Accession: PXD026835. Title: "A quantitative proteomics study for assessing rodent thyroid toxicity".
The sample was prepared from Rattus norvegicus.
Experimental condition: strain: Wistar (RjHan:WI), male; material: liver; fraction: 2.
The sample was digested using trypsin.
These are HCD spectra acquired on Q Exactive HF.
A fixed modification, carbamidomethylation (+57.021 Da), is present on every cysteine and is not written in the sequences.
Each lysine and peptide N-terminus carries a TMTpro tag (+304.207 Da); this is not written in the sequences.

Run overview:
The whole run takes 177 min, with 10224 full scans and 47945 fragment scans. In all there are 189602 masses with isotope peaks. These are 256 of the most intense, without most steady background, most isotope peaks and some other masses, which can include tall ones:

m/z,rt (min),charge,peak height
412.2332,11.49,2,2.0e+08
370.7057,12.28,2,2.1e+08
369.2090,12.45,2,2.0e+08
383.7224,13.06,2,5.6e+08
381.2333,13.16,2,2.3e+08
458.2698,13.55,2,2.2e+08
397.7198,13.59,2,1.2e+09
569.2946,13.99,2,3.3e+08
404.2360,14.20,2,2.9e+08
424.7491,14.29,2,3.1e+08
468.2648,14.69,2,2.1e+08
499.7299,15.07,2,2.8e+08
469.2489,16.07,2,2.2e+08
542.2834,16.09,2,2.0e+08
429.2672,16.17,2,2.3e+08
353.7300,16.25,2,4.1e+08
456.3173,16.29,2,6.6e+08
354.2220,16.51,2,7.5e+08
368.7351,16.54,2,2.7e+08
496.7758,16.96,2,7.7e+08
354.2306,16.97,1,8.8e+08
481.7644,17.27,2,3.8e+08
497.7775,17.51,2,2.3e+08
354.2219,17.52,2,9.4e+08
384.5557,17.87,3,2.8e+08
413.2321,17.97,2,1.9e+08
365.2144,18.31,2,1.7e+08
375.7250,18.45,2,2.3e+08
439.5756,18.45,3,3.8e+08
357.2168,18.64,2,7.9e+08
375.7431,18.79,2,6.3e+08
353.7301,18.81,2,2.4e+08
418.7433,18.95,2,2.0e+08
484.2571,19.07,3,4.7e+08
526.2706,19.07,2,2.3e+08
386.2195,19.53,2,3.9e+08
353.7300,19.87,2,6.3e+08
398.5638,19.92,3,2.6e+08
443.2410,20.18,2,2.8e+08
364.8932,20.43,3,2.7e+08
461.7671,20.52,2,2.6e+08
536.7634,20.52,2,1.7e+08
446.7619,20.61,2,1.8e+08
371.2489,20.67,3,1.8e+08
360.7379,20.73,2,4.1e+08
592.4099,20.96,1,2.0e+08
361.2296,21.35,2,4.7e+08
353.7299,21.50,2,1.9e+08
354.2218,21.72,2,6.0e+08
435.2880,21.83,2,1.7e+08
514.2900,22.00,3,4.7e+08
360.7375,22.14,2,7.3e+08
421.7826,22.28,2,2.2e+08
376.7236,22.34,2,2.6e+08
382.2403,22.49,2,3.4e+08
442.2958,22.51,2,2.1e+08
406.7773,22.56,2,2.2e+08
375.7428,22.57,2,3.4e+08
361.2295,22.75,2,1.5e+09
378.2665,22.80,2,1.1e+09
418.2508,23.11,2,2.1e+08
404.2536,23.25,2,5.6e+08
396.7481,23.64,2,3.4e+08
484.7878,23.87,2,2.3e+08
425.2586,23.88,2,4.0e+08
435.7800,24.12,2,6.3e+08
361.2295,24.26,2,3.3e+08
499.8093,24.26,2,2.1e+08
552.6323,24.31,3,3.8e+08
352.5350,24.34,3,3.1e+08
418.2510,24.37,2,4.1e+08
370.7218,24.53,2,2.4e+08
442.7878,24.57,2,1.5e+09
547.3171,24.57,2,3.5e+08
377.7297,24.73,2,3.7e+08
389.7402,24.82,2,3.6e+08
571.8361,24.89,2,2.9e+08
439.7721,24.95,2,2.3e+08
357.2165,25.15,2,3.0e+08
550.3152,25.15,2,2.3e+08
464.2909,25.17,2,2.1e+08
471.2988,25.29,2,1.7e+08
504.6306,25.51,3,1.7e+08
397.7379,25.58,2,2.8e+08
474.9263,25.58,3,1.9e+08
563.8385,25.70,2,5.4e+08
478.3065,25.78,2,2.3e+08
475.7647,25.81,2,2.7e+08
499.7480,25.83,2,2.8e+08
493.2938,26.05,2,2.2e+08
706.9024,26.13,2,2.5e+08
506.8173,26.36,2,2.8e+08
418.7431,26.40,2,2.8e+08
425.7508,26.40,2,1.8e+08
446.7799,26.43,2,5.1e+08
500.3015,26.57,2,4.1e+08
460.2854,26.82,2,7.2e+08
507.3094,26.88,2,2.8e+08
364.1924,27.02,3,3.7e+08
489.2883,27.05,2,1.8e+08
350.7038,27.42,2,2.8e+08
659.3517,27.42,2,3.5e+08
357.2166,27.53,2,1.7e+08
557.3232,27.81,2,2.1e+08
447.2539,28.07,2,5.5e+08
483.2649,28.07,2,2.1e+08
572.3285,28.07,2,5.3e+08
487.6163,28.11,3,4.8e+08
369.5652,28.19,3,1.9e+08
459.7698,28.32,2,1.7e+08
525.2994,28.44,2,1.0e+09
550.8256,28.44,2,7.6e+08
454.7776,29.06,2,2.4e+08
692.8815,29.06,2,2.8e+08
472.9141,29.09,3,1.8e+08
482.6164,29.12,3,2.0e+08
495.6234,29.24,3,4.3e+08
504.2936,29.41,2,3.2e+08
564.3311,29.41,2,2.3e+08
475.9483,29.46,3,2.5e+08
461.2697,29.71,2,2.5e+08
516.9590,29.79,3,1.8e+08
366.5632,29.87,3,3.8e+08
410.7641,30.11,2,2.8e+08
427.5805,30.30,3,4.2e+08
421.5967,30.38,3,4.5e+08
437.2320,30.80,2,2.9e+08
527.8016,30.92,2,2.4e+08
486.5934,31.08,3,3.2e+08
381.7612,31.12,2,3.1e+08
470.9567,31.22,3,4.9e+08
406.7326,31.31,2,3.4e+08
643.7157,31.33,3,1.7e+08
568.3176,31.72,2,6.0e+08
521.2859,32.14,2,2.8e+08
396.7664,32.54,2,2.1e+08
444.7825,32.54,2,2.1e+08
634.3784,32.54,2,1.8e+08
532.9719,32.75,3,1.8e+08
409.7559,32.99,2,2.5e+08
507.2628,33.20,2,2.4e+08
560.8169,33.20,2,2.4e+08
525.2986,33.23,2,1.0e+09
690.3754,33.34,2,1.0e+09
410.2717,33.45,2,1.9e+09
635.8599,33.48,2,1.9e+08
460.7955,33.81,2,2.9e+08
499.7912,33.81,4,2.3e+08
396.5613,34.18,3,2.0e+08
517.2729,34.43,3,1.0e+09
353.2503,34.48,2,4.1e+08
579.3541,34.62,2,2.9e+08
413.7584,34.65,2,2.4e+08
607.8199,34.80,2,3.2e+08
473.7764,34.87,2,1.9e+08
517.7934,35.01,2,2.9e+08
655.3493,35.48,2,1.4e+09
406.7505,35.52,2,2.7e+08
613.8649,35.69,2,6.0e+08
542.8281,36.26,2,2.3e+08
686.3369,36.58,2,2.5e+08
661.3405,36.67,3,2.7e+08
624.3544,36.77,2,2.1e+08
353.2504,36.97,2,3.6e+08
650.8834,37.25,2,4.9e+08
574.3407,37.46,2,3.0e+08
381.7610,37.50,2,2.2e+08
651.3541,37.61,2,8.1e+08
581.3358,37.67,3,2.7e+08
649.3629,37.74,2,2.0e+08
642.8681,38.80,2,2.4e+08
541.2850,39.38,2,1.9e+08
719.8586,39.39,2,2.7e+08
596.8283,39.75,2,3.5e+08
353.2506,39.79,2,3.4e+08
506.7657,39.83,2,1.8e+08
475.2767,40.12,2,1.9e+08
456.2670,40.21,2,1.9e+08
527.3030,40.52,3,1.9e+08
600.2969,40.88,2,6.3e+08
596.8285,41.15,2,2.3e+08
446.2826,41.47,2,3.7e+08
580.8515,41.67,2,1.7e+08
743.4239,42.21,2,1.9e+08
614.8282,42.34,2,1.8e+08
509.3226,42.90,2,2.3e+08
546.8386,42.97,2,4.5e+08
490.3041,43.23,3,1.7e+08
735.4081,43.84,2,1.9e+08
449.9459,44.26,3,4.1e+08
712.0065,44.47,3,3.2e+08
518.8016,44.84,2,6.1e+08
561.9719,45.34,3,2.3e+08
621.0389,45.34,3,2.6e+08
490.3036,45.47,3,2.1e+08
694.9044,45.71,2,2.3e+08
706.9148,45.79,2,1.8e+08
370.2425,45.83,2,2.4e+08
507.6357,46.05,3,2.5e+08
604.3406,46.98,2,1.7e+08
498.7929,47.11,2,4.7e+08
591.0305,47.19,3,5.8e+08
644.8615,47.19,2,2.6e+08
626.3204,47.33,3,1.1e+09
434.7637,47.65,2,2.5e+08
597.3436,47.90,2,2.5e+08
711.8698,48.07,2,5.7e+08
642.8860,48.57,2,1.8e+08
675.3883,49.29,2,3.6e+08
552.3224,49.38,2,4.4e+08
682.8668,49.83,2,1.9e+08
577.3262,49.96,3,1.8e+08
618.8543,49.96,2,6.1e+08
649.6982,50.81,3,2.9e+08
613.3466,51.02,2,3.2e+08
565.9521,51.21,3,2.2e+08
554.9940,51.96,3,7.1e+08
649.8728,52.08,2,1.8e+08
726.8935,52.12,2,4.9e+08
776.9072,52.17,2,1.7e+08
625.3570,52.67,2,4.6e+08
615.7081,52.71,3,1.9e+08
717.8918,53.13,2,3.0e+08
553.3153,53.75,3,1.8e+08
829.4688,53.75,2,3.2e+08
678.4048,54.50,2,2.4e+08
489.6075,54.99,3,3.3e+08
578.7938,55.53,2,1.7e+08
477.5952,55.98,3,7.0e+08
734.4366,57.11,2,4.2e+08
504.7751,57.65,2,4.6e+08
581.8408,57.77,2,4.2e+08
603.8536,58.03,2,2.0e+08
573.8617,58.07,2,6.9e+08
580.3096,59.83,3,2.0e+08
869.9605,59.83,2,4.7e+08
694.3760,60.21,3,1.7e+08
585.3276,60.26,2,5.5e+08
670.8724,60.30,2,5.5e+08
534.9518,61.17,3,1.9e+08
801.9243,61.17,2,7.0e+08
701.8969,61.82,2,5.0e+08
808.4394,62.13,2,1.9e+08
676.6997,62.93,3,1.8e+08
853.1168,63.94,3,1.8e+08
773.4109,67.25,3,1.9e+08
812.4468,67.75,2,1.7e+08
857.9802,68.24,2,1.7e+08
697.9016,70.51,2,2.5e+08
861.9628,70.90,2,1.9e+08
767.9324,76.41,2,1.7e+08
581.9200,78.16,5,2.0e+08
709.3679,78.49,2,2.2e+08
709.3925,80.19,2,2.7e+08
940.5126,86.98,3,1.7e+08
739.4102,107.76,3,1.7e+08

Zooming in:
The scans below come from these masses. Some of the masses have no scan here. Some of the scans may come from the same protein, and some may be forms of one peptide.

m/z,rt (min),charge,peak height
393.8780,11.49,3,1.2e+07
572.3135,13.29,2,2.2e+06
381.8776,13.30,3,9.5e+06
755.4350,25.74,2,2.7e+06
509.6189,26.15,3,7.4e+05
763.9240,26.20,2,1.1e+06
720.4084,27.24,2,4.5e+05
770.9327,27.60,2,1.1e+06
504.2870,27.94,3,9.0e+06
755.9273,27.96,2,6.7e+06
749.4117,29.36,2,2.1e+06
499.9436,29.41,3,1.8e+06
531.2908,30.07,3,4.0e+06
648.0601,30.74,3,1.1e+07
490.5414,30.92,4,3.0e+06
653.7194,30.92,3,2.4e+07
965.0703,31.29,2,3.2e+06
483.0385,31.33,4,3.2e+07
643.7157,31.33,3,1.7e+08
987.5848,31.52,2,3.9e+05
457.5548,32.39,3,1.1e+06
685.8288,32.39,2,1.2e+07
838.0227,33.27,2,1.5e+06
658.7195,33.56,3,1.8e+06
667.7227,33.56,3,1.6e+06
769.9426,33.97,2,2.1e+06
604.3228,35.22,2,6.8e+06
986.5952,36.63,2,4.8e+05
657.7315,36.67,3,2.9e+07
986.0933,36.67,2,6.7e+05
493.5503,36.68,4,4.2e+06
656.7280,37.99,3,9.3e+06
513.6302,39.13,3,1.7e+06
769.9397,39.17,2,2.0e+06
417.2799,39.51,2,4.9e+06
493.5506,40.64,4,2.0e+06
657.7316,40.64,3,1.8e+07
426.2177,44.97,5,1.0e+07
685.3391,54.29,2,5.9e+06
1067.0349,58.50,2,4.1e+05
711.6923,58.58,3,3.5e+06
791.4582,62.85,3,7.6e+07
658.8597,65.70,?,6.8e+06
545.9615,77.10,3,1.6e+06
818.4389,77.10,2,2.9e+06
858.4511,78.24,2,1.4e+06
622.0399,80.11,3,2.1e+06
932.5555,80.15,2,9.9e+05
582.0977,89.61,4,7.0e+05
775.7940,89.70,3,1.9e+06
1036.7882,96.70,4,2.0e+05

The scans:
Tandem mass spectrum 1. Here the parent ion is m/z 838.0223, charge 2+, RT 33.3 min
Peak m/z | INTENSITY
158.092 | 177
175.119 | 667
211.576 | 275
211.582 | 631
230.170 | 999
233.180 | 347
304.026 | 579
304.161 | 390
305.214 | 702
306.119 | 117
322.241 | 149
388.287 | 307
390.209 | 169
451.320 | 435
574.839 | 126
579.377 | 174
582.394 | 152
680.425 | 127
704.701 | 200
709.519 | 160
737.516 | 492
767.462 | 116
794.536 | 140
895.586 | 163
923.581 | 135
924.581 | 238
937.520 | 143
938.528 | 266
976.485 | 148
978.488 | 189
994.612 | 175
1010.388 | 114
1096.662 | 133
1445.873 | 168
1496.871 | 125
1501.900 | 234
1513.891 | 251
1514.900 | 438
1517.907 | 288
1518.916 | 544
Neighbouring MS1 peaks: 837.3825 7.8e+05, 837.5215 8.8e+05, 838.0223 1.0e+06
Peak identities:
ion	m/z
y1 +K	451.320
y2 +Q	579.377
y3 +T	680.425
y6 +GEA	937.520
b1 +K	737.516
b2 +G	794.536
b3 +E	923.581
b4 +A	994.612
a1	709.519
a3	895.586
cleaved tag	305.214
b3 isotope	924.581
y6 isotope	938.528
Rank 1: KGEATQK via the M+1 peak
Estimated probability: 99%

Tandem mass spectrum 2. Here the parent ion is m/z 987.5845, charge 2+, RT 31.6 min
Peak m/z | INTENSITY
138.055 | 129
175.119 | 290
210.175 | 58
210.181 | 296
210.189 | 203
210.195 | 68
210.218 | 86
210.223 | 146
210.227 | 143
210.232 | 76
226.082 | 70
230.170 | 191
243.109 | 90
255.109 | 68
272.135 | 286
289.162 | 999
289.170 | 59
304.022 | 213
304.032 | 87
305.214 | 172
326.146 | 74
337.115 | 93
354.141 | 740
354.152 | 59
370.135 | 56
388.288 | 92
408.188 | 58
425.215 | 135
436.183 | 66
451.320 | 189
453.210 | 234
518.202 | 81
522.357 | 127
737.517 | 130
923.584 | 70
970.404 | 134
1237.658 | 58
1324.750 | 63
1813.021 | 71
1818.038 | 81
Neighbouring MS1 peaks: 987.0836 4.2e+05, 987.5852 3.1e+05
Peak identities:
ion	m/z
y1 +K	451.320
y2 +A	522.357
b1 +K	737.517
b3 +GE	923.584
cleaved tag	305.214
Rank 1: KGEGTQNQAK via the M+1 peak
Estimated probability: 70%
Other candidates: another sequence or form (30%)

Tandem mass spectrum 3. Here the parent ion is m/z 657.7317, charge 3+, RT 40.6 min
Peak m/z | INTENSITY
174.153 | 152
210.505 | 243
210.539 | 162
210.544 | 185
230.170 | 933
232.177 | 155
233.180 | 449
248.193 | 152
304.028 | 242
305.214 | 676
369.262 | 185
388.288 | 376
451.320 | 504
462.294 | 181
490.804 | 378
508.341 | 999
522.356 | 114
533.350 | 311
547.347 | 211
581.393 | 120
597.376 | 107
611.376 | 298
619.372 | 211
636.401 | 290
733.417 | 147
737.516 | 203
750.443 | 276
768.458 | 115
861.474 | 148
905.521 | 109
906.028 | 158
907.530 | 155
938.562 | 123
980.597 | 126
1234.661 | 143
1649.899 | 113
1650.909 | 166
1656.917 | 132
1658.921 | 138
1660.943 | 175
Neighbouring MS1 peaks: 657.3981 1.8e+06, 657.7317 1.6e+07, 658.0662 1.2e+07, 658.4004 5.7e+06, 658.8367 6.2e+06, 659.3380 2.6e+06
Peak identities:
ion	m/z
y1 +K	451.320
y2 +G	508.341
y3 +Q	636.401
y4 +N	750.443
y9	1234.661
b1 +K	737.516
b1^2+	369.262
b3^2+ +GE	462.294
b4 +G	980.597
b4^2+	490.804
b5^2+ +L	547.347
b6^2+ +Q	611.376
y3-17	619.372
y4-17	733.417
y5-17	861.474
cleaved tag	305.214
Rank 1: KGEGLQNQGK
Estimated probability: 99%

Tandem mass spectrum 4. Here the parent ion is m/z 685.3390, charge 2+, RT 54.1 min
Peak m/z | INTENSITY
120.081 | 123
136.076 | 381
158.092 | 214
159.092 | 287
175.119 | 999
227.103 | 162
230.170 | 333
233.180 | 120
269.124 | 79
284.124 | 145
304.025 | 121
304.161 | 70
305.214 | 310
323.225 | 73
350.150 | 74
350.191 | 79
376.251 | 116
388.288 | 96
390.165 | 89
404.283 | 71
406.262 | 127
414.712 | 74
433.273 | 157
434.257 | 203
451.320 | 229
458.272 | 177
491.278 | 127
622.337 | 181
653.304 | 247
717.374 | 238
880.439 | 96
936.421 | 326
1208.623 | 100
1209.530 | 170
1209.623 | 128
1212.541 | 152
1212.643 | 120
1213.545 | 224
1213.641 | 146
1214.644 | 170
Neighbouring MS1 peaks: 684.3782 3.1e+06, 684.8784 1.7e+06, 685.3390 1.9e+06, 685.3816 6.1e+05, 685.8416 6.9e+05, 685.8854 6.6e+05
Peak identities:
ion	m/z
y1 +R	175.119
y2 +E	304.161
y4 +YW	653.304
y7 +GPE	936.421
b1 +E	434.257
b2 +G	491.278
b4 +PE	717.374
b5 +Y	880.439
y1-17	158.092
a1	406.262
int PE	227.103
int GPE	284.124
int YW	350.150
int PEY	390.165
imm Y	136.076
imm W	159.092
cleaved tag	305.214
Rank 1: EGPEYWER
Estimated probability: 99%

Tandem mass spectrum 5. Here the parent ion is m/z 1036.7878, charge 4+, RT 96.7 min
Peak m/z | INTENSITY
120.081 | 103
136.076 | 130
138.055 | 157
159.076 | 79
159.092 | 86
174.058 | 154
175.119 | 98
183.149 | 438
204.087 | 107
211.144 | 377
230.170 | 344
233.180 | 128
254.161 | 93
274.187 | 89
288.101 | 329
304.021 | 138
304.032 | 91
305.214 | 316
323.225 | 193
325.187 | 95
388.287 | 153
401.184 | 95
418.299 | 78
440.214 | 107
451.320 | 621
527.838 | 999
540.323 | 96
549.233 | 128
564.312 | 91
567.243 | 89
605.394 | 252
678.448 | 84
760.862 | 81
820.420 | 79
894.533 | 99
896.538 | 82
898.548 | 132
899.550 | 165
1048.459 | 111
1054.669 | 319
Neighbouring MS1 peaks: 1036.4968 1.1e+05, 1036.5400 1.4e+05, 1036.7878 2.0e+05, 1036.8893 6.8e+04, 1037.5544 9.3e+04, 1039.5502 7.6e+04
Peak identities: none
Rank 1: none found

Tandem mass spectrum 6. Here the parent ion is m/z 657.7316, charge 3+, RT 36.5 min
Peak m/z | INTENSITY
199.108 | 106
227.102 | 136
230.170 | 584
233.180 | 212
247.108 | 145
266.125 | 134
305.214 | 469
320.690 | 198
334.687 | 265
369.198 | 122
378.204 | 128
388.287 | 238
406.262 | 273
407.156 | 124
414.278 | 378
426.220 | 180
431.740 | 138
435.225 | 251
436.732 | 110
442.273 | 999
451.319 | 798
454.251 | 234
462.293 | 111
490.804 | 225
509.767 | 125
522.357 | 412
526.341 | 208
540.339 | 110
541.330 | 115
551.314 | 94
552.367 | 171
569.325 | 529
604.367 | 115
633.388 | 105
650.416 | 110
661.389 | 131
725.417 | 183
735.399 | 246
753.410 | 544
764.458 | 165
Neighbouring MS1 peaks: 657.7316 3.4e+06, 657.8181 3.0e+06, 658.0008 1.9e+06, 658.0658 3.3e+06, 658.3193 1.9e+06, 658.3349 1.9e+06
Peak identities:
ion	m/z
y1 +K	451.319
y2 +A	522.357
y3 +Q	650.416
y4 +N	764.458
b3^2+ +KGE	462.293
b4^2+ +G	490.804
b5^2+ +V	540.339
b6^2+ +Q	604.367
b7^2+ +N	661.389
b8^2+ +Q	725.417
y3-17	633.388
cleaved tag	305.214
Rank 1: KGEGVQNQAK
Estimated probability: 99%

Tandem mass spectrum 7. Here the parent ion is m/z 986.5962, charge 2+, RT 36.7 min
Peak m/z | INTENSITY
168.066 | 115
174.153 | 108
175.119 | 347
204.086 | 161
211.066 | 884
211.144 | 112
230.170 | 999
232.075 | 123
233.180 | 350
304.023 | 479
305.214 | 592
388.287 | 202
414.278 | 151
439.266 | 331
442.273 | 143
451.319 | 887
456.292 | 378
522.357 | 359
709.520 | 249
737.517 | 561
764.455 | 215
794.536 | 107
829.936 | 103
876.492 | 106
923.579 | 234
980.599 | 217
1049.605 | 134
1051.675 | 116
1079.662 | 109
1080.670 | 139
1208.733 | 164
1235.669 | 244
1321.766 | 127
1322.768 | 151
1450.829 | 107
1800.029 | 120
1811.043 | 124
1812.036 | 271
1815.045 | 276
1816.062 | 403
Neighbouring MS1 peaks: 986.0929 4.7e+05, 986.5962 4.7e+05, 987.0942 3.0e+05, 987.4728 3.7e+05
Peak identities:
ion	m/z
y1 +K	451.319
y2 +A	522.357
y4 +NQ	764.455
b1 +K	737.517
b2 +G	794.536
b3 +E	923.579
b4 +G	980.599
b5 +V	1079.662
b7 +QN	1321.766
a1	709.520
a5	1051.675
cleaved tag	305.214
b5 isotope	1080.670
b7 isotope	1322.768
Rank 1: KGEGVQNQAK via the M+1 peak
Estimated probability: 95%
Other candidates: KGEGVQ[Deamidated]NQAK (5%)

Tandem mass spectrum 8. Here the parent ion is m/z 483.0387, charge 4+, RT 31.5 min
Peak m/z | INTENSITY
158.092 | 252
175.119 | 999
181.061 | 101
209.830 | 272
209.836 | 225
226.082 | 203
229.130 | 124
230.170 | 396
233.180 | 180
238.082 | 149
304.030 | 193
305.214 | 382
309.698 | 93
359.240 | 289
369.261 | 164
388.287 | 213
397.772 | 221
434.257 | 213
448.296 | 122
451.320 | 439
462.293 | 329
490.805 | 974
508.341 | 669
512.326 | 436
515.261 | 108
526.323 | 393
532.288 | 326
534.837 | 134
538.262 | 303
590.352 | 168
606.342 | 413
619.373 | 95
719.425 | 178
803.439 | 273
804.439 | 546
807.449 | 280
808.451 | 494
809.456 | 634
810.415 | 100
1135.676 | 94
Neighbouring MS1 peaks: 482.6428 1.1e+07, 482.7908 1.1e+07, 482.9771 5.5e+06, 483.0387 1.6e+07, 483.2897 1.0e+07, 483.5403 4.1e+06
Peak identities:
ion	m/z
y1 +K	451.320
y2 +G	508.341
b1^2+ +K	369.261
b2^2+ +G	397.772
b3^2+ +E	462.293
b4^2+ +G	490.805
b5^2+ +A	526.323
b6^2+ +Q	590.352
y3-17	619.373
cleaved tag	305.214
Rank 1: KGEGAQNQGK
Estimated probability: 99%

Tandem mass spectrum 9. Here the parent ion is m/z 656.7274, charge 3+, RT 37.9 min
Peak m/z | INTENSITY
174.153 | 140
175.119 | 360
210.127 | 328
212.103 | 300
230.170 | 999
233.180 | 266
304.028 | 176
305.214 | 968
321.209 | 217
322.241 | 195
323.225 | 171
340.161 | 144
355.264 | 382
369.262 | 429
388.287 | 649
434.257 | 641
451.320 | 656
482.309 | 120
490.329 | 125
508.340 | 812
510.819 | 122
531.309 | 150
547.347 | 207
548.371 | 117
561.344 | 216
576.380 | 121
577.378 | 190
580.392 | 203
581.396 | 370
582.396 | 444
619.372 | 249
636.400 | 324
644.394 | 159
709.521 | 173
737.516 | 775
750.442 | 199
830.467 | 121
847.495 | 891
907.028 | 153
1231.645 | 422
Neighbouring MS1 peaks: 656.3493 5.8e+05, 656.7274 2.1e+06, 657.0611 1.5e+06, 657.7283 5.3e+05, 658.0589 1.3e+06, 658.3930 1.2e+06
Peak identities:
ion	m/z
y1 +K	451.320
y2 +G	508.340
y3 +Q	636.400
y4 +N	750.442
y5 +P	847.495
b1 +K	737.516
b1^2+	369.262
b3^2+ +PE	482.309
b4^2+ +G	510.819
b5^2+ +T	561.344
y2-18	490.329
y3-17	619.372
y5-17	830.467
a1	709.521
int PN	212.103
int PNQ	340.161
cleaved tag	305.214
Rank 1: KPEGTPNQGK
Estimated probability: 99%

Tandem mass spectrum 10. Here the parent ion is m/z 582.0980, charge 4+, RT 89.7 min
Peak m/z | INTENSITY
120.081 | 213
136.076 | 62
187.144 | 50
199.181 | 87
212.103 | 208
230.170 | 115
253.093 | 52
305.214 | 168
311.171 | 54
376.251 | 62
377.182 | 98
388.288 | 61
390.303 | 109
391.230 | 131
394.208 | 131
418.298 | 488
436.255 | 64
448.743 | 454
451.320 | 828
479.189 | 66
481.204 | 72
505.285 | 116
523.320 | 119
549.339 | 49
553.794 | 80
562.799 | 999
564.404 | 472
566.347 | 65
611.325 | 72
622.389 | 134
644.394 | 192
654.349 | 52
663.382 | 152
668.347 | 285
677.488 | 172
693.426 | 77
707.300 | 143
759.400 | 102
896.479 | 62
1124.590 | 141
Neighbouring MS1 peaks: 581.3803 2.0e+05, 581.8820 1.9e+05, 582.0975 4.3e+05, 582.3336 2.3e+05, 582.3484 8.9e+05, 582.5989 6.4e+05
Peak identities:
ion	m/z
y1 +K	451.320
y2 +L	564.404
y3 +I	677.488
b1 +I	418.298
b3 +PE	644.394
b4^2+ +H	391.230
b5 +D	896.479
b5^2+	448.743
b6^2+ +L	505.285
b7 +D	1124.590
b7^2+	562.799
b8^2+ +P	611.325
b9^2+ +N	668.347
b7-18^2+	553.794
b11-18^2+	759.400
a1	390.303
int PN	212.103
int HD	253.093
int PNV	311.171
int PEHD	479.189
int HDLD	481.204
int PEHDLD	707.300
cleaved tag	305.214
Rank 1: IPEHDLDPNVTIILK
Estimated probability: 99%

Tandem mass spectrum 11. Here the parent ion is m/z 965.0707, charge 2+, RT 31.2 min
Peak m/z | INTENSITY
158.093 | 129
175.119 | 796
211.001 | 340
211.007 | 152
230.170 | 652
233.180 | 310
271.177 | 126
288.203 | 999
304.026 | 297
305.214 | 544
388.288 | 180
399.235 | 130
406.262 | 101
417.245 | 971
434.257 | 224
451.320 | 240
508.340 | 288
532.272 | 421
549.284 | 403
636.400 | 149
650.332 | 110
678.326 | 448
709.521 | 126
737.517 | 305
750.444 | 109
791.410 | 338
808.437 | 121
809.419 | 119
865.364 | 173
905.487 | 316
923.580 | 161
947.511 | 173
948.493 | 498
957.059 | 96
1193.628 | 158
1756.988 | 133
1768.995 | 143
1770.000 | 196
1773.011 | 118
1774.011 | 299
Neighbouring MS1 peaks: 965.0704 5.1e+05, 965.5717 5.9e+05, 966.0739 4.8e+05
Peak identities:
ion	m/z
y1 +K	451.320
y2 +G	508.340
y3 +Q	636.400
y4 +N	750.444
b1 +K	737.517
b3 +GE	923.580
a1	709.521
cleaved tag	305.214
Rank 1: KGEGAQNQGK
Estimated probability: 90%

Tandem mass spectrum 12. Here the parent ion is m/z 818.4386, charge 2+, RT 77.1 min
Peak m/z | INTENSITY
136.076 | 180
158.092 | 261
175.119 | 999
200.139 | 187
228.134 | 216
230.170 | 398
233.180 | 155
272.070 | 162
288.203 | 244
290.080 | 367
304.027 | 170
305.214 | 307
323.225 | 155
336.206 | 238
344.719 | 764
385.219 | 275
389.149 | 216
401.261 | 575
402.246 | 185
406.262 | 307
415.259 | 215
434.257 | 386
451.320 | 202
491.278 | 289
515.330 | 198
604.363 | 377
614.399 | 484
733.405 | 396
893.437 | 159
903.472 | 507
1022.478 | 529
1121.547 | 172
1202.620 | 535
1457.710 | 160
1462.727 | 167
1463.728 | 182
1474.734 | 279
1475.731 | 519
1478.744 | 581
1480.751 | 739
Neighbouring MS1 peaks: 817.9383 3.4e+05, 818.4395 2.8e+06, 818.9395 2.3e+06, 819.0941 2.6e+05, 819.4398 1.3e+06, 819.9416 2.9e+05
Peak identities:
ion	m/z
y1 +R	175.119
y2 +L	288.203
y3 +N	402.246
y4 +I	515.330
y5 +V	614.399
y7 +CE	903.472
y10 +GIE	1202.620
b1 +E	434.257
b2 +G	491.278
b3 +I	604.363
b4 +E	733.405
b5 +C	893.437
b6 +E	1022.478
b7 +V	1121.547
y1-17	158.092
y3-17	385.219
a1	406.262
int IN-28	200.139
int IN	228.134
int EC-18	272.070
int EC	290.080
int CEV	389.149
cleaved tag	305.214
Rank 1: EGIECEVINLR
Estimated probability: 99%

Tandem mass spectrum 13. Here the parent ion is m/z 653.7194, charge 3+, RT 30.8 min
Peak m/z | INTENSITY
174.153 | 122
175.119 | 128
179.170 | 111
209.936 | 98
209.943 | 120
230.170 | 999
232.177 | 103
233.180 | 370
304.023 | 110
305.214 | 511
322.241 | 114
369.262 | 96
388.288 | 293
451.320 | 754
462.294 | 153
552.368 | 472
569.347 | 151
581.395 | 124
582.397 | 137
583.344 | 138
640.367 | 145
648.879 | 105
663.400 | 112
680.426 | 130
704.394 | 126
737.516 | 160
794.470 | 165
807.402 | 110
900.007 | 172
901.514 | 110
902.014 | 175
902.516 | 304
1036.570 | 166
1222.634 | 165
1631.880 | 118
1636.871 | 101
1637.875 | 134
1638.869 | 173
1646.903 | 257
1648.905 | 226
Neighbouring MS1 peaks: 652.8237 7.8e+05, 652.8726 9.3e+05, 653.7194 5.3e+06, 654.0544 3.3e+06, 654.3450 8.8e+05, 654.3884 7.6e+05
Peak identities:
ion	m/z
y1 +K	451.320
y2 +T	552.368
y3 +Q	680.426
y4 +N	794.470
y7 +GGQ	1036.570
y9 +GE	1222.634
b1 +K	737.516
b1^2+	369.262
b3^2+ +GE	462.294
b6^2+ +GGQ	583.344
b7^2+ +N	640.367
b8^2+ +Q	704.394
y3-17	663.400
cleaved tag	305.214
Rank 1: KGEGGQNQTK
Estimated probability: 99%

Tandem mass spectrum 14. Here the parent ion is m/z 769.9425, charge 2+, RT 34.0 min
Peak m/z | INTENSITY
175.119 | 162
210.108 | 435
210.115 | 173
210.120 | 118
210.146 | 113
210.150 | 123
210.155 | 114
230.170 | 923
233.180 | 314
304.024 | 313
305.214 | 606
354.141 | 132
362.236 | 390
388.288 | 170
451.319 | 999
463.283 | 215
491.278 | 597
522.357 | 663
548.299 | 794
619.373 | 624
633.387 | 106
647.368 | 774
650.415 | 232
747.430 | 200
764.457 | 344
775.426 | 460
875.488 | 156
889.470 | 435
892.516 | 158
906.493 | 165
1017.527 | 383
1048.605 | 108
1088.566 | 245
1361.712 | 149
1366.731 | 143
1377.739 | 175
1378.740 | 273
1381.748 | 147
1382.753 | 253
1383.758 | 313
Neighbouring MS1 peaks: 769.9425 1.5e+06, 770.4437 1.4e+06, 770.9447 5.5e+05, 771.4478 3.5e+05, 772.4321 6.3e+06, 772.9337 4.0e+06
Relative to scan 6, the neutral mass is about 432.30 Da lighter. The peaks in common include scan 6's y1, y2, y3 and y4.
Peak identities:
ion	m/z
y1 +K	451.319
y2 +A	522.357
y3 +Q	650.415
y4 +N	764.457
y5 +Q	892.516
y7 +GV	1048.605
b1 +G	362.236
b2 +E	491.278
b3 +G	548.299
b4 +V	647.368
b5 +Q	775.426
b6 +N	889.470
b7 +Q	1017.527
b8 +A	1088.566
y3-17	633.387
y4-17	747.430
y5-17	875.488
a2	463.283
a4	619.373
cleaved tag	305.214
Rank 1: GEGVQNQAK
Estimated probability: 99%

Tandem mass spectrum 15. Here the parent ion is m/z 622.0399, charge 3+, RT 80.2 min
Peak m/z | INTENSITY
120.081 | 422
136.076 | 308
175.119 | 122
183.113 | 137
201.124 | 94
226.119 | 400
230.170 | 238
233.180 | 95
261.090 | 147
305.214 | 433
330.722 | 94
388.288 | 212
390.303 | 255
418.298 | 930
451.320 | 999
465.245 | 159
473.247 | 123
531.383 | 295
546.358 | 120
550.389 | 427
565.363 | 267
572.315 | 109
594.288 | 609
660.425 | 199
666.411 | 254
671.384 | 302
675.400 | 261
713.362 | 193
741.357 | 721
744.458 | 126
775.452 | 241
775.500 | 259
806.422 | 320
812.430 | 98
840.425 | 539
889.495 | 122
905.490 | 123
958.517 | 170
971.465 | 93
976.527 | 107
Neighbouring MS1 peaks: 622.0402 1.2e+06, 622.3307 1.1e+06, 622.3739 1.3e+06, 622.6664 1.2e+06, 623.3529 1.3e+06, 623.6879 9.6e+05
Peak identities:
ion	m/z
y1 +K	451.320
y2 +V	550.389
y4 +PQ	775.500
b1 +I	418.298
b2 +L	531.383
b3 +E	660.425
b4 +D	775.452
b5 +N	889.495
b6 +S	976.527
b6-18	958.517
a1	390.303
cleaved tag	305.214
Rank 1: ILEDNSIPQVK
Estimated probability: 99%

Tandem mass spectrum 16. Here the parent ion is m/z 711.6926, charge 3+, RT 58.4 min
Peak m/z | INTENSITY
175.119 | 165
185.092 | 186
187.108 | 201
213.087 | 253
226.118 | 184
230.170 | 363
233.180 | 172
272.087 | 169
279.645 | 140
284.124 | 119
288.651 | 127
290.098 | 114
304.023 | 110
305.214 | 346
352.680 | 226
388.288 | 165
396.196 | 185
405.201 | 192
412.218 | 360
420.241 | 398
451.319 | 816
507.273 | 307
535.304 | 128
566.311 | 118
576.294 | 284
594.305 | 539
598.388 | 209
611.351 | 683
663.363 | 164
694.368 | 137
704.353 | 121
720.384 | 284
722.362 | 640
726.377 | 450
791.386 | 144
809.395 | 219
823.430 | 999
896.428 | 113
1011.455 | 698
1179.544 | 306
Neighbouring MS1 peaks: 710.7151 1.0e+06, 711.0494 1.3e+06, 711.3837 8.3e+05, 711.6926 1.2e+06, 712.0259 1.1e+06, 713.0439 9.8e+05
Peak identities:
ion	m/z
y1 +K	451.319
y2 +C	611.351
y3 +D	726.377
y4 +P	823.430
y4^2+	412.218
b1 +D	420.241
b2 +S	507.273
b3 +S	594.305
b4 +Q	722.362
b5 +S	809.395
b6 +S	896.428
b7 +D	1011.455
b3-18	576.294
b4-18	704.353
b5-18	791.386
b9-18	1179.544
a3	566.311
a4	694.368
int PD-28	185.092
int VS	187.108
int PD	213.087
int SSD-18	272.087
int SSD	290.098
cleaved tag	305.214
Rank 1: DSSQSSDVSLPDCK
Estimated probability: 99%

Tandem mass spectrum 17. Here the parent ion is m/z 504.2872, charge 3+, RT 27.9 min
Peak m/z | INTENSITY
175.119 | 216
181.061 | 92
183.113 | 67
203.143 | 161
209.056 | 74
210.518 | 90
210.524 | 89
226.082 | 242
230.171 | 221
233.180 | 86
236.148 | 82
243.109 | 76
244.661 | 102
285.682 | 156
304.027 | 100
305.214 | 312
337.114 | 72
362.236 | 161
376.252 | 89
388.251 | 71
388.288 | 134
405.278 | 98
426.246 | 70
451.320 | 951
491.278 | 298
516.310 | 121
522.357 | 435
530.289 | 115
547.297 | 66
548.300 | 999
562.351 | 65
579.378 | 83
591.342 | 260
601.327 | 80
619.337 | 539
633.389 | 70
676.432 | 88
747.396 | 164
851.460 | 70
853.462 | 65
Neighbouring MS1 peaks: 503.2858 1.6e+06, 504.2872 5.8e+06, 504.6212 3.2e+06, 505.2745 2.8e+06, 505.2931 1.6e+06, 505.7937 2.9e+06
Peak identities:
ion	m/z
y1 +K	451.320
y2 +A	522.357
b1 +G	362.236
b2 +E	491.278
b3 +G	548.300
b4 +A	619.337
b5 +Q	747.396
y3-17	633.389
b3-18	530.289
b4-18	601.327
a4	591.342
int QN	243.109
cleaved tag	305.214
Rank 1: GEGAQNQAK
Estimated probability: 99%

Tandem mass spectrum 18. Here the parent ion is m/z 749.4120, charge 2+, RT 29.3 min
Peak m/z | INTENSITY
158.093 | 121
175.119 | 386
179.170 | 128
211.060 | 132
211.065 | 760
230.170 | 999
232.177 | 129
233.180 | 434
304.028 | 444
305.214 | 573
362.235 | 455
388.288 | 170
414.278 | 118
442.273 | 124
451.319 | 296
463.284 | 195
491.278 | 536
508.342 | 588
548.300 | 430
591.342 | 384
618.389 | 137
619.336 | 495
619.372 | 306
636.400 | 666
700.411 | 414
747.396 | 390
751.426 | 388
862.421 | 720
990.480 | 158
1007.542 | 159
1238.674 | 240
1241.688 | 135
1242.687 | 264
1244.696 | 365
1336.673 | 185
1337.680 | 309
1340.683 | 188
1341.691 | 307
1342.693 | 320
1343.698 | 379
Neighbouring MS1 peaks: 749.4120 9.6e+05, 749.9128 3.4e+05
Relative to scan 11, the neutral mass is about 431.32 Da lighter. Shared peaks include that scan's y1, y2 and y3.
Peak identities:
ion	m/z
y1 +K	451.319
y2 +G	508.342
y3 +Q	636.400
y4 +N[Deamidated]	751.426
y7 +GAQ	1007.542
b1 +G	362.235
b2 +E	491.278
b3 +G	548.300
b4 +A	619.336
b5 +Q	747.396
b6 +N[Deamidated]	862.421
b7 +Q	990.480
y3-18	618.389
y3-17	619.372
a2	463.284
a4	591.342
cleaved tag	305.214
Rank 1: GEGAQN[Deamidated]QGK
Estimated probability: 99%

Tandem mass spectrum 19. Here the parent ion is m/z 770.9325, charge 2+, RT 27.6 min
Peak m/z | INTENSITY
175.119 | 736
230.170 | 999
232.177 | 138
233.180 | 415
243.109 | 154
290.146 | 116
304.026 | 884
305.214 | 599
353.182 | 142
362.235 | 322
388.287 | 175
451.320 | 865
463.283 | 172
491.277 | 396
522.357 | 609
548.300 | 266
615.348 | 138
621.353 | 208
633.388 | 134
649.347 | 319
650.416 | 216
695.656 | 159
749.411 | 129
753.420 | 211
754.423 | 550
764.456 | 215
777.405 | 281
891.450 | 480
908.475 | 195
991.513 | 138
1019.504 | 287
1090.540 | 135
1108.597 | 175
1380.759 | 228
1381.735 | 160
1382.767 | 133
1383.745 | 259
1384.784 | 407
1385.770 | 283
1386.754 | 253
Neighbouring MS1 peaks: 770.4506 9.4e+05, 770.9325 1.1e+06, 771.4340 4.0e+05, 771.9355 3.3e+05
Peak identities:
ion	m/z
y1 +K	451.320
y2 +A	522.357
y3 +Q	650.416
y4 +N	764.456
b1 +G	362.235
b2 +E	491.277
b3 +G	548.300
b4 +T	649.347
b5 +Q	777.405
b6 +N	891.450
b7 +Q	1019.504
b8 +A	1090.540
y3-17	633.388
a2	463.283
a4	621.353
a5	749.411
a7	991.513
cleaved tag	305.214
Rank 1: GEGTQNQAK
Estimated probability: 99%

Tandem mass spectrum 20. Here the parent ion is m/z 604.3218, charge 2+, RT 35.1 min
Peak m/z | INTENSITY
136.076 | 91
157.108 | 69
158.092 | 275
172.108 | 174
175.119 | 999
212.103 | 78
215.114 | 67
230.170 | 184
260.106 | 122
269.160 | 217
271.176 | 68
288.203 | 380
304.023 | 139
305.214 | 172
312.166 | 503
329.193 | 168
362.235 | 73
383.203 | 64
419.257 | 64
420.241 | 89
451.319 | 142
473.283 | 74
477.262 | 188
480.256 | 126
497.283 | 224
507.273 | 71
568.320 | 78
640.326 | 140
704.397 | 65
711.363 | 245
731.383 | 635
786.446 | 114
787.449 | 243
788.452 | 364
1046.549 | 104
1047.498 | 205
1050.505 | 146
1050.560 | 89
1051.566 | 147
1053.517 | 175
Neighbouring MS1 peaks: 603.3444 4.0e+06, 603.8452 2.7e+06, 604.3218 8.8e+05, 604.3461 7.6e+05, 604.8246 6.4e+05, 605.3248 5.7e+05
Peak identities:
ion	m/z
y1 +R	175.119
y3 +PG	329.193
y5 +PA	497.283
y6 +A	568.320
y7 +Y	731.383
b1 +G	362.235
b2 +D	477.262
b3 +Y	640.326
b4 +A	711.363
y1-18	157.108
y1-17	158.092
y2-17	215.114
y3-17	312.166
y4-17	383.203
y5-17	480.256
imm Y	136.076
cleaved tag	305.214
Rank 1: GDYAPAPGR
Estimated probability: 99%

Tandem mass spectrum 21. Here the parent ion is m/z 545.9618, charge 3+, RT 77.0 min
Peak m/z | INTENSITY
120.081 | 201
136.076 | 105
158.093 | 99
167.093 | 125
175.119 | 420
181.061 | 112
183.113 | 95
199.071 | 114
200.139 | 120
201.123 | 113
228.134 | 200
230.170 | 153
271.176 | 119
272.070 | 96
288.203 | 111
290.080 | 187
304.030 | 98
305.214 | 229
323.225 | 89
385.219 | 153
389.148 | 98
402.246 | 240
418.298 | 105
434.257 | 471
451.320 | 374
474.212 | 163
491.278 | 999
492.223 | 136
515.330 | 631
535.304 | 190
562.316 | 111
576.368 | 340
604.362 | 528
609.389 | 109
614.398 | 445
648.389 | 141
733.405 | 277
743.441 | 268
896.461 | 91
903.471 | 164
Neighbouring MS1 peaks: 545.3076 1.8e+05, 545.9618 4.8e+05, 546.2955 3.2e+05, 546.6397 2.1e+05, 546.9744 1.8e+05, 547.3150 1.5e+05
Same neutral mass as scan 12, in a different charge state and at about the same time. The peaks in common include that scan's b3, b4, y1, y2, y3, y4, y5 and y7.
Peak identities:
ion	m/z
y1 +R	175.119
y2 +L	288.203
y3 +N	402.246
y4 +I	515.330
y5 +V	614.398
y6 +E	743.441
y7 +C	903.471
b1 +E	434.257
b2 +G	491.278
b3 +I	604.362
b4 +E	733.405
y1-17	158.093
y2-17	271.176
y3-17	385.219
a3	576.368
int IN-28	200.139
int IN	228.134
int EC-18	272.070
int EC	290.080
int CEV	389.148
cleaved tag	305.214
Rank 1: EGIECEVINLR
Estimated probability: 99%

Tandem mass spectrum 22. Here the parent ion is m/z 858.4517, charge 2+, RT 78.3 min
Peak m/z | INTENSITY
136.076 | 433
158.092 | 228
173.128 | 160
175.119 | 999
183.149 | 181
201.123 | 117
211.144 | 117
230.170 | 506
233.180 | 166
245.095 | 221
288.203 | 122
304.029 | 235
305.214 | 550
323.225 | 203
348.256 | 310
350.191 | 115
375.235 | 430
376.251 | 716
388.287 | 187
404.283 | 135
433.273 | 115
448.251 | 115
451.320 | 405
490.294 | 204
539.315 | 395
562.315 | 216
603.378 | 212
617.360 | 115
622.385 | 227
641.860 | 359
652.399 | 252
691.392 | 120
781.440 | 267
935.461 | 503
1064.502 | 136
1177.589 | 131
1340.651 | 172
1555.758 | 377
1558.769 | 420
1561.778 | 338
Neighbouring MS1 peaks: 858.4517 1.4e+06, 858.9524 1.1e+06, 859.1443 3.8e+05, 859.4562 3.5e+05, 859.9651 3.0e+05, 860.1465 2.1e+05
Peak identities:
ion	m/z
y1 +R	175.119
y2 +L	288.203
y3 +S	375.235
y5 +LE	617.360
y8 +GTC	935.461
y9 +E	1064.502
y10 +L	1177.589
y11 +Y	1340.651
b1 +A	376.251
b2 +Y	539.315
b3 +L	652.399
b4 +E	781.440
y1-17	158.092
a1	348.256
int SL-28	173.128
int SL	201.123
imm Y	136.076
cleaved tag	305.214
Rank 1: AYLEGTCLESLR
Estimated probability: 99%

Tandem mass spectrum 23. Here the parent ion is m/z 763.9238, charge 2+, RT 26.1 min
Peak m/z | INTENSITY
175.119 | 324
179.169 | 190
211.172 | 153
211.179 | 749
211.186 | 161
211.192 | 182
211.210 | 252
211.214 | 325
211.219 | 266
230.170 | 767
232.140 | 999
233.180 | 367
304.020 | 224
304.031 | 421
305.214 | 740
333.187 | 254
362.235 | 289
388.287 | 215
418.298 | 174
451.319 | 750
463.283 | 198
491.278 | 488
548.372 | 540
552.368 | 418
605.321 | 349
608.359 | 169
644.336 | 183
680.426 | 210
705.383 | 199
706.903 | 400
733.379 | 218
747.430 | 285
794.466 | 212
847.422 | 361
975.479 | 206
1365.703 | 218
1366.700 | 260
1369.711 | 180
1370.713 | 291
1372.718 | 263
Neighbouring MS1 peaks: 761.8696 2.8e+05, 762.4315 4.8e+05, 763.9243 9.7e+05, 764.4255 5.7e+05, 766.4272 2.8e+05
Against scan 13, the neutral mass is about 432.30 Da lighter. The peaks in common include that scan's y1, y2, y3 and y4.
Peak identities:
ion	m/z
y1 +K	451.319
y2 +T	552.368
y3 +Q	680.426
y4 +N	794.466
b1 +G	362.235
b2 +E	491.278
b4 +GG	605.321
b5 +Q	733.379
b6 +N	847.422
b7 +Q	975.479
a2	463.283
a5	705.383
cleaved tag	305.214
Rank 1: GEGGQNQTK
Estimated probability: 99%

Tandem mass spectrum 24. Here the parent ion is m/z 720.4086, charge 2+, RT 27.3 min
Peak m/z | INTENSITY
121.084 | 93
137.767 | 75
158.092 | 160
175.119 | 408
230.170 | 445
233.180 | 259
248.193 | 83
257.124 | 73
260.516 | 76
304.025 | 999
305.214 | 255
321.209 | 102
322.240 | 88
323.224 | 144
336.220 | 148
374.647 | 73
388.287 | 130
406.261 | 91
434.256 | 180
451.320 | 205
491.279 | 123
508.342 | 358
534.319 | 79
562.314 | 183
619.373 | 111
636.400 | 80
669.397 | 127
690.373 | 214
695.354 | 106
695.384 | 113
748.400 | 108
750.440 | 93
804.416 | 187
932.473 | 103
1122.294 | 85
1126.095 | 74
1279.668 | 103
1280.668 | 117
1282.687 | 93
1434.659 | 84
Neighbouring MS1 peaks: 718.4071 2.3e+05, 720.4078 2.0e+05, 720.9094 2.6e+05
Relative to scan 11, this peptide measures about 489.32 Da lighter. Shared peaks include that scan's y1, y2, y3 and y4. Moved by the same mass: that scan's b3 to 434.256 (b1 here).
Peak identities:
ion	m/z
y1 +K	451.320
y2 +G	508.342
y3 +Q	636.400
y4 +N	750.440
b1 +E	434.256
b2 +G	491.279
b3 +A	562.314
b4 +Q	690.373
b5 +N	804.416
b6 +Q	932.473
y3-17	619.373
a1	406.261
a3	534.319
int GAQ	257.124
cleaved tag	305.214
Rank 1: EGAQNQGK
Estimated probability: 99%

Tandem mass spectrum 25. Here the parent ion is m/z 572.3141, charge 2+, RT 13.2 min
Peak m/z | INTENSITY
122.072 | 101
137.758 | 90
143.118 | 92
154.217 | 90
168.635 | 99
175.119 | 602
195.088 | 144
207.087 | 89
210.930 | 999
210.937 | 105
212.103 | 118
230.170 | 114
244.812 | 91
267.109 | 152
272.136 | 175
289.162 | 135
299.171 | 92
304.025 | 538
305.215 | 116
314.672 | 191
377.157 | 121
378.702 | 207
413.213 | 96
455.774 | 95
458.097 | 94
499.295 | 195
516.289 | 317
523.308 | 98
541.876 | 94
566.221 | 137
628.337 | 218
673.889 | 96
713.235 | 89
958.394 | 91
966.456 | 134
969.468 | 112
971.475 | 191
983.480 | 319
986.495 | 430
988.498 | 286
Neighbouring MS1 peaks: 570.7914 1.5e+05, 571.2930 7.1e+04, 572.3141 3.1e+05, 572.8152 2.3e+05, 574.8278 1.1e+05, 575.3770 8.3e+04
Peak identities:
ion	m/z
y1 +R	175.119
y2 +N	289.162
y4 +QV	516.289
b2 +GH	499.295
b3 +E	628.337
b4^2+ +Q	378.702
y2-17	272.136
cleaved tag	305.215
Rank 1: GHEQVNR
Estimated probability: 98%

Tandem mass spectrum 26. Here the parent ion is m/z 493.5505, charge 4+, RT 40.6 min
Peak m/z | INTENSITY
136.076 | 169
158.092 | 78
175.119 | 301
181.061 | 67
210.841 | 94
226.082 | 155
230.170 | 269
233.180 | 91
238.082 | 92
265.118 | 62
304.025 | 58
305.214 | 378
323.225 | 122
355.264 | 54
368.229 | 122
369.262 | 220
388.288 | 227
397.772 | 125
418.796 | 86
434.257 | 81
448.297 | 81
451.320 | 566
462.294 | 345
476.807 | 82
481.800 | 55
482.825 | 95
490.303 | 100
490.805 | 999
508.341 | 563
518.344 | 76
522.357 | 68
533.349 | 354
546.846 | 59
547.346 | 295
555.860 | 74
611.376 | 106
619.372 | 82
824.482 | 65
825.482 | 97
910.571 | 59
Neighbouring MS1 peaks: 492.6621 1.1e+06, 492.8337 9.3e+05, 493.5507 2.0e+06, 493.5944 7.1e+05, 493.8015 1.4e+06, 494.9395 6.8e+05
The same neutral mass as scan 3, at another charge and at about the same time. Recurring here: that scan's b1^2+, b3^2+, b4^2+, b5^2+, b6^2+, y1 and y2.
Peak identities:
ion	m/z
y1 +K	451.320
y2 +G	508.341
b1^2+ +K	369.262
b2^2+ +G	397.772
b3^2+ +E	462.294
b4^2+ +G	490.805
b5^2+ +L	547.346
b6^2+ +Q	611.376
y3-17	619.372
b4-18^2+	481.800
cleaved tag	305.214
Rank 1: KGEGLQNQGK
Estimated probability: 99%

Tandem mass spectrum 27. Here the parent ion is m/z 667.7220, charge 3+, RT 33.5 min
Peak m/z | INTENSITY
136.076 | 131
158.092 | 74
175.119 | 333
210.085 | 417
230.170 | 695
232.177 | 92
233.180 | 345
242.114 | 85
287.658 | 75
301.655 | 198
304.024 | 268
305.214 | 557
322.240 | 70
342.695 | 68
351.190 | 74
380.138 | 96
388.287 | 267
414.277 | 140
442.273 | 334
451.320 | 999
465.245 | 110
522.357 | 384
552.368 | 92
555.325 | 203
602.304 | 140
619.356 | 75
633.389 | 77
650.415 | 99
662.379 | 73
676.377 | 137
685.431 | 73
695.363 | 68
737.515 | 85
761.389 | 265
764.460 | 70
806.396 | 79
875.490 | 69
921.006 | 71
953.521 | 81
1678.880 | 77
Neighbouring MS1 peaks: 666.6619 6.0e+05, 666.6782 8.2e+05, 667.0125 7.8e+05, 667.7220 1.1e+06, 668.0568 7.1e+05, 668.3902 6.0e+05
Peak identities:
ion	m/z
y1 +K	451.320
y2 +A	522.357
y3 +Q	650.415
y4 +N	764.460
b1 +K	737.515
b5^2+	555.325
b6^2+ +Q	619.356
b7^2+ +N	676.377
y3-17	633.389
y5-17	875.490
cleaved tag	305.214
Rank 1: KGEAN[Deamidated]QNQAK
Estimated probability: 95%

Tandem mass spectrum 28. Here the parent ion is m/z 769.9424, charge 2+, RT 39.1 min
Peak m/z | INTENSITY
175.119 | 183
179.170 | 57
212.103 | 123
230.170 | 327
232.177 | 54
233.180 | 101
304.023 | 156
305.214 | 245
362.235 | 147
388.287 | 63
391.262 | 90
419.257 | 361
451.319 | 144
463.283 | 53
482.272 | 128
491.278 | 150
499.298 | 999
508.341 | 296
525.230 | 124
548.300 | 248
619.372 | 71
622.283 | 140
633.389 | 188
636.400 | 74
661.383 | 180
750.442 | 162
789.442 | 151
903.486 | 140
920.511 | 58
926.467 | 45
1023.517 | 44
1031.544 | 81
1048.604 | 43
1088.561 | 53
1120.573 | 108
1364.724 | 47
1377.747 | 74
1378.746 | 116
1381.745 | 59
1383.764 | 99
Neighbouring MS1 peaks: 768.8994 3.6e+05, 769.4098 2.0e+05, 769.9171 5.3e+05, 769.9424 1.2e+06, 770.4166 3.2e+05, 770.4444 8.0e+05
Against scan 3, the neutral mass is about 432.30 Da lighter. Shared peaks include scan 3's y1, y2, y3 and y4. Shifted by that mass: that scan's b4 to 548.300 (b3 here).
Peak identities:
ion	m/z
y1 +K	451.319
y2 +G	508.341
y3 +Q	636.400
y4 +N	750.442
y7 +GLQ	1048.604
b1 +G	362.235
b2 +E	491.278
b3 +G	548.300
b4 +L	661.383
b5 +Q	789.442
b6 +N	903.486
b7 +Q	1031.544
b8 +G	1088.561
y3-17	619.372
a2	463.283
a4	633.389
cleaved tag	305.214
Rank 1: GEGLQNQGK
Estimated probability: 99%

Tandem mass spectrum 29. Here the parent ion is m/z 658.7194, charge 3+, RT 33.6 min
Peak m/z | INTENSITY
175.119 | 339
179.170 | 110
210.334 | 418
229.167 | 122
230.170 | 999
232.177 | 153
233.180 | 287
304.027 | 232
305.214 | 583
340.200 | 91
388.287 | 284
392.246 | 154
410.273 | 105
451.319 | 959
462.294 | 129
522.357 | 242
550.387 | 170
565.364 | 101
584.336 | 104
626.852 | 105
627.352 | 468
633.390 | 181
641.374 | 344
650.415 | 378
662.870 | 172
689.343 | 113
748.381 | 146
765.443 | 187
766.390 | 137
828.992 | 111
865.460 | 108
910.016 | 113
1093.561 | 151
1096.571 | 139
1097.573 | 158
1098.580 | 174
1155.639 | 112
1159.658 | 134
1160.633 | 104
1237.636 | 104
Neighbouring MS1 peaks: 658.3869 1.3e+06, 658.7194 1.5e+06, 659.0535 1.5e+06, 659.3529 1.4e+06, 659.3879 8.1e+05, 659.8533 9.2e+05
Against scan 19, the neutral mass is about 433.29 Da heavier. Recurring here: scan 19's y1, y2 and y3.
Peak identities:
ion	m/z
y1 +K	451.319
y2 +A	522.357
y3 +Q	650.415
y4 +N[Deamidated]	765.443
y9	1237.636
b3^2+ +KGE	462.294
b7^2+	662.870
y3-17	633.390
cleaved tag	305.214
Rank 1: KGEGTQN[Deamidated]QAK
Estimated probability: 99%

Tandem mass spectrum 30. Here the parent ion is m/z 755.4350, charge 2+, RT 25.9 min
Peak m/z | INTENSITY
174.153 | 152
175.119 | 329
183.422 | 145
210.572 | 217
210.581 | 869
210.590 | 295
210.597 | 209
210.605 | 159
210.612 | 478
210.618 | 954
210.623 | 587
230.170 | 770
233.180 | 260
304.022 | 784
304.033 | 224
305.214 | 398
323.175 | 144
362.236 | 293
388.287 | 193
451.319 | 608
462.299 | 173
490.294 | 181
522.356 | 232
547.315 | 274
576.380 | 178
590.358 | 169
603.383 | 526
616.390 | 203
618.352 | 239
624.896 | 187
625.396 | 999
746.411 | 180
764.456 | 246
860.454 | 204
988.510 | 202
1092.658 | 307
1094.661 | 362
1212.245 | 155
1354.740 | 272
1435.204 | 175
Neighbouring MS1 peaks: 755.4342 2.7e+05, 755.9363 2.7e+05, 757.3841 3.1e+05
Peak identities:
ion	m/z
y1 +K	451.319
y2 +A	522.356
y4 +NQ	764.456
b1 +G	362.236
b2 +Q	490.294
b3 +G	547.315
b4 +A	618.352
b5 +Q	746.411
b6 +N	860.454
b7 +Q	988.510
a2	462.299
a4	590.358
cleaved tag	305.214
Rank 1: GQGAQNQAK
Estimated probability: 99%

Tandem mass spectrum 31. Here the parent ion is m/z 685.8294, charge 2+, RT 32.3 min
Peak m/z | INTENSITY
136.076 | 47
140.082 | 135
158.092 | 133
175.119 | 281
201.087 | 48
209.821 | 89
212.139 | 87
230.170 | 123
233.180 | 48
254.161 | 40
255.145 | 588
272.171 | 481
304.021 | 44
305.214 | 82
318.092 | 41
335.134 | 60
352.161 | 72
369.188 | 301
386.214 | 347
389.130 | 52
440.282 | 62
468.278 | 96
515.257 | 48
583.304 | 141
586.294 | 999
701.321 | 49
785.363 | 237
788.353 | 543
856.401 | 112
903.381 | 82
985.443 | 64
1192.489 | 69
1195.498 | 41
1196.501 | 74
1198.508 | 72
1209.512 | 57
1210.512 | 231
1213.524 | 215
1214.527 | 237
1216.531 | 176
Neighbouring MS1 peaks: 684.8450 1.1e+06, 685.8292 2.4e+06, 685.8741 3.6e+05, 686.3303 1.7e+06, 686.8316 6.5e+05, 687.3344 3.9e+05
Peak identities:
ion	m/z
y1 +R	175.119
y2 +P	272.171
y3 +N	386.214
y4 +E	515.257
y5 +A	586.294
y6 +D	701.321
y7 +S	788.353
y8 +D	903.381
b1 +Y	468.278
b2 +D	583.304
b4 +SD	785.363
b5 +A	856.401
b6 +E	985.443
y1-17	158.092
y2-18	254.161
y2-17	255.145
y3-17	369.188
a1	440.282
int AE	201.087
int DSD	318.092
int DSDA	389.130
imm Y	136.076
cleaved tag	305.214
Rank 1: YDSDAENPR
Estimated probability: 99%

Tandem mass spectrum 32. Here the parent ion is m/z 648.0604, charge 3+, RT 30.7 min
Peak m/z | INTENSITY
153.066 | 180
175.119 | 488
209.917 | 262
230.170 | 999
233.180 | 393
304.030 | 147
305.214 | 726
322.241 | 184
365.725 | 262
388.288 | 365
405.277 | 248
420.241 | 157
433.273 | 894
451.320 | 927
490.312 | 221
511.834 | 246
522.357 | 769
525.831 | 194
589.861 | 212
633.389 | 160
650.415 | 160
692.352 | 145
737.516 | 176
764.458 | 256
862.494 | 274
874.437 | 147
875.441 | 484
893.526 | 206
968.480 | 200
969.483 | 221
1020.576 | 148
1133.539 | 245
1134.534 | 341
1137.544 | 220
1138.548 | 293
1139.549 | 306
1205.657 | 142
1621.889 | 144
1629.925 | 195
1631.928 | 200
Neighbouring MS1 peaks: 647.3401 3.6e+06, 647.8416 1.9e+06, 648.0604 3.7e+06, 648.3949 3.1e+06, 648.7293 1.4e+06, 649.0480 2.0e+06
Relative to scan 30, the neutral mass is about 432.30 Da heavier. The peaks in common include scan 30's y1, y2 and y4.
Peak identities:
ion	m/z
y1 +K	451.320
y2 +A	522.357
y3 +Q	650.415
y4 +N	764.458
y7 +GAQ	1020.576
y9 +GQ	1205.657
b1 +K	737.516
b4^2+ +GQG	490.312
b5^2+ +A	525.831
b6^2+ +Q	589.861
y3-17	633.389
cleaved tag	305.214
Rank 1: KGQGAQNQAK
Estimated probability: 99%

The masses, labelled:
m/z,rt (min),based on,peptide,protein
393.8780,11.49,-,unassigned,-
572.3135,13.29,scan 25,GHEQVNR,RT1.Alu
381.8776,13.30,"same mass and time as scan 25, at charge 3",GHEQVNR,RT1.Alu
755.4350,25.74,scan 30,GQGAQNQAK,Rrbp1
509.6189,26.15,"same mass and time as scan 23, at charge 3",GEGGQNQTK,Rrbp1
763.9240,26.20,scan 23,GEGGQNQTK,Rrbp1
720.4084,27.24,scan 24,EGAQNQGK,Rrbp1
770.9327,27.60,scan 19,GEGTQNQAK,Rrbp1
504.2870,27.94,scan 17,GEGAQNQAK,Rrbp1
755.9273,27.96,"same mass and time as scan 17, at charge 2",GEGAQNQAK,Rrbp1
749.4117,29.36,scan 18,GEGAQN[Deamidated]QGK,Rrbp1
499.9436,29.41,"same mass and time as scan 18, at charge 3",GEGAQN[Deamidated]QGK,Rrbp1
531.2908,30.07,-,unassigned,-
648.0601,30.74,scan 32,KGQGAQNQAK,Rrbp1
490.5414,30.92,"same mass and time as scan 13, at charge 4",KGEGGQNQTK,Rrbp1
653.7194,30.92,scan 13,KGEGGQNQTK,Rrbp1
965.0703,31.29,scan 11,KGEGAQNQGK,Rrbp1
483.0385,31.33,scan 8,KGEGAQNQGK,Rrbp1
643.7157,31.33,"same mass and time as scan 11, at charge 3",KGEGAQNQGK,Rrbp1
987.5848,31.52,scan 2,KGEGTQNQAK via the M+1 peak (uncertain),"Rrbp1, if the peptide is right"
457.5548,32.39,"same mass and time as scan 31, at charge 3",YDSDAENPR,RT1.Alu
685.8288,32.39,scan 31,YDSDAENPR,RT1.Alu
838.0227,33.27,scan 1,KGEATQK via the M+1 peak,Rrbp1
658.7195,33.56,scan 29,KGEGTQN[Deamidated]QAK,Rrbp1
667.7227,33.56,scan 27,KGEAN[Deamidated]QNQAK,Rrbp1
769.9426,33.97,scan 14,GEGVQNQAK,Rrbp1
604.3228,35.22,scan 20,GDYAPAPGR,RT1.Alu
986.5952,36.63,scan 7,KGEGVQNQAK via the M+1 peak,Rrbp1
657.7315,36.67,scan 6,KGEGVQNQAK,Rrbp1
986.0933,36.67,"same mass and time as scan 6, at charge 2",KGEGVQNQAK,Rrbp1
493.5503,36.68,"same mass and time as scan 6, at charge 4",KGEGVQNQAK,Rrbp1
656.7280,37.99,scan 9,KPEGTPNQGK,Rrbp1
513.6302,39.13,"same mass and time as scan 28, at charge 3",GEGLQNQGK,Rrbp1
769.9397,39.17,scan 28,GEGLQNQGK,Rrbp1
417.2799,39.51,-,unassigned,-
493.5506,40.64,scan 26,KGEGLQNQGK,Rrbp1
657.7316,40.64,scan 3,KGEGLQNQGK,Rrbp1
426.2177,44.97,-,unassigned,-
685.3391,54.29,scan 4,EGPEYWER,RT1.Alu
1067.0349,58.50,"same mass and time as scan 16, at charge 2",DSSQSSDVSLPDCK,RT1.Alu
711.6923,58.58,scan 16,DSSQSSDVSLPDCK,RT1.Alu
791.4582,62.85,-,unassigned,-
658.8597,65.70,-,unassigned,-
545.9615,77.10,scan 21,EGIECEVINLR,Pdhb
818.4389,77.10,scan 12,EGIECEVINLR,Pdhb
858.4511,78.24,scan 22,AYLEGTCLESLR,RT1.Alu
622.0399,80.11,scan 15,ILEDNSIPQVK,Pdhb
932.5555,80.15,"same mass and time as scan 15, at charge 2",ILEDNSIPQVK,Pdhb
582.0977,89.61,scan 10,IPEHDLDPNVTIILK,Rrbp1
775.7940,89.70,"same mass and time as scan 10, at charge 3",IPEHDLDPNVTIILK,Rrbp1
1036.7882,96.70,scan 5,unassigned,-

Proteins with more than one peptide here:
- Scans 1, 3, 6, 7, 8, 9, 10, 11, 13, 14, 17, 18, 19, 23, 24, 26, 27, 28, 29, 30 and 32: 18 peptides of Ribosome-binding protein 1 (Rrbp1, F1M853). These scans cover residues 83-97, 200-209, 211-229, 260-279, 371-407 and 421-430 of its 1453 residues. Scan 2 may belong here too.
- Scans 4, 16, 20, 22, 25 and 31: 6 peptides of Major histocompatibility complex class I (RT1.Alu, Q95577). These scans cover residues 57-65, 76-83, 90-96, 179-190 and 342-364 of its 365 residues.
- Scans 12, 15 and 21: 2 peptides of Pyruvate dehydrogenase E1 component subunit beta, mitochondrial (Pdhb, P49432). These scans cover residues 259-269 and 337-347 of its 359 residues.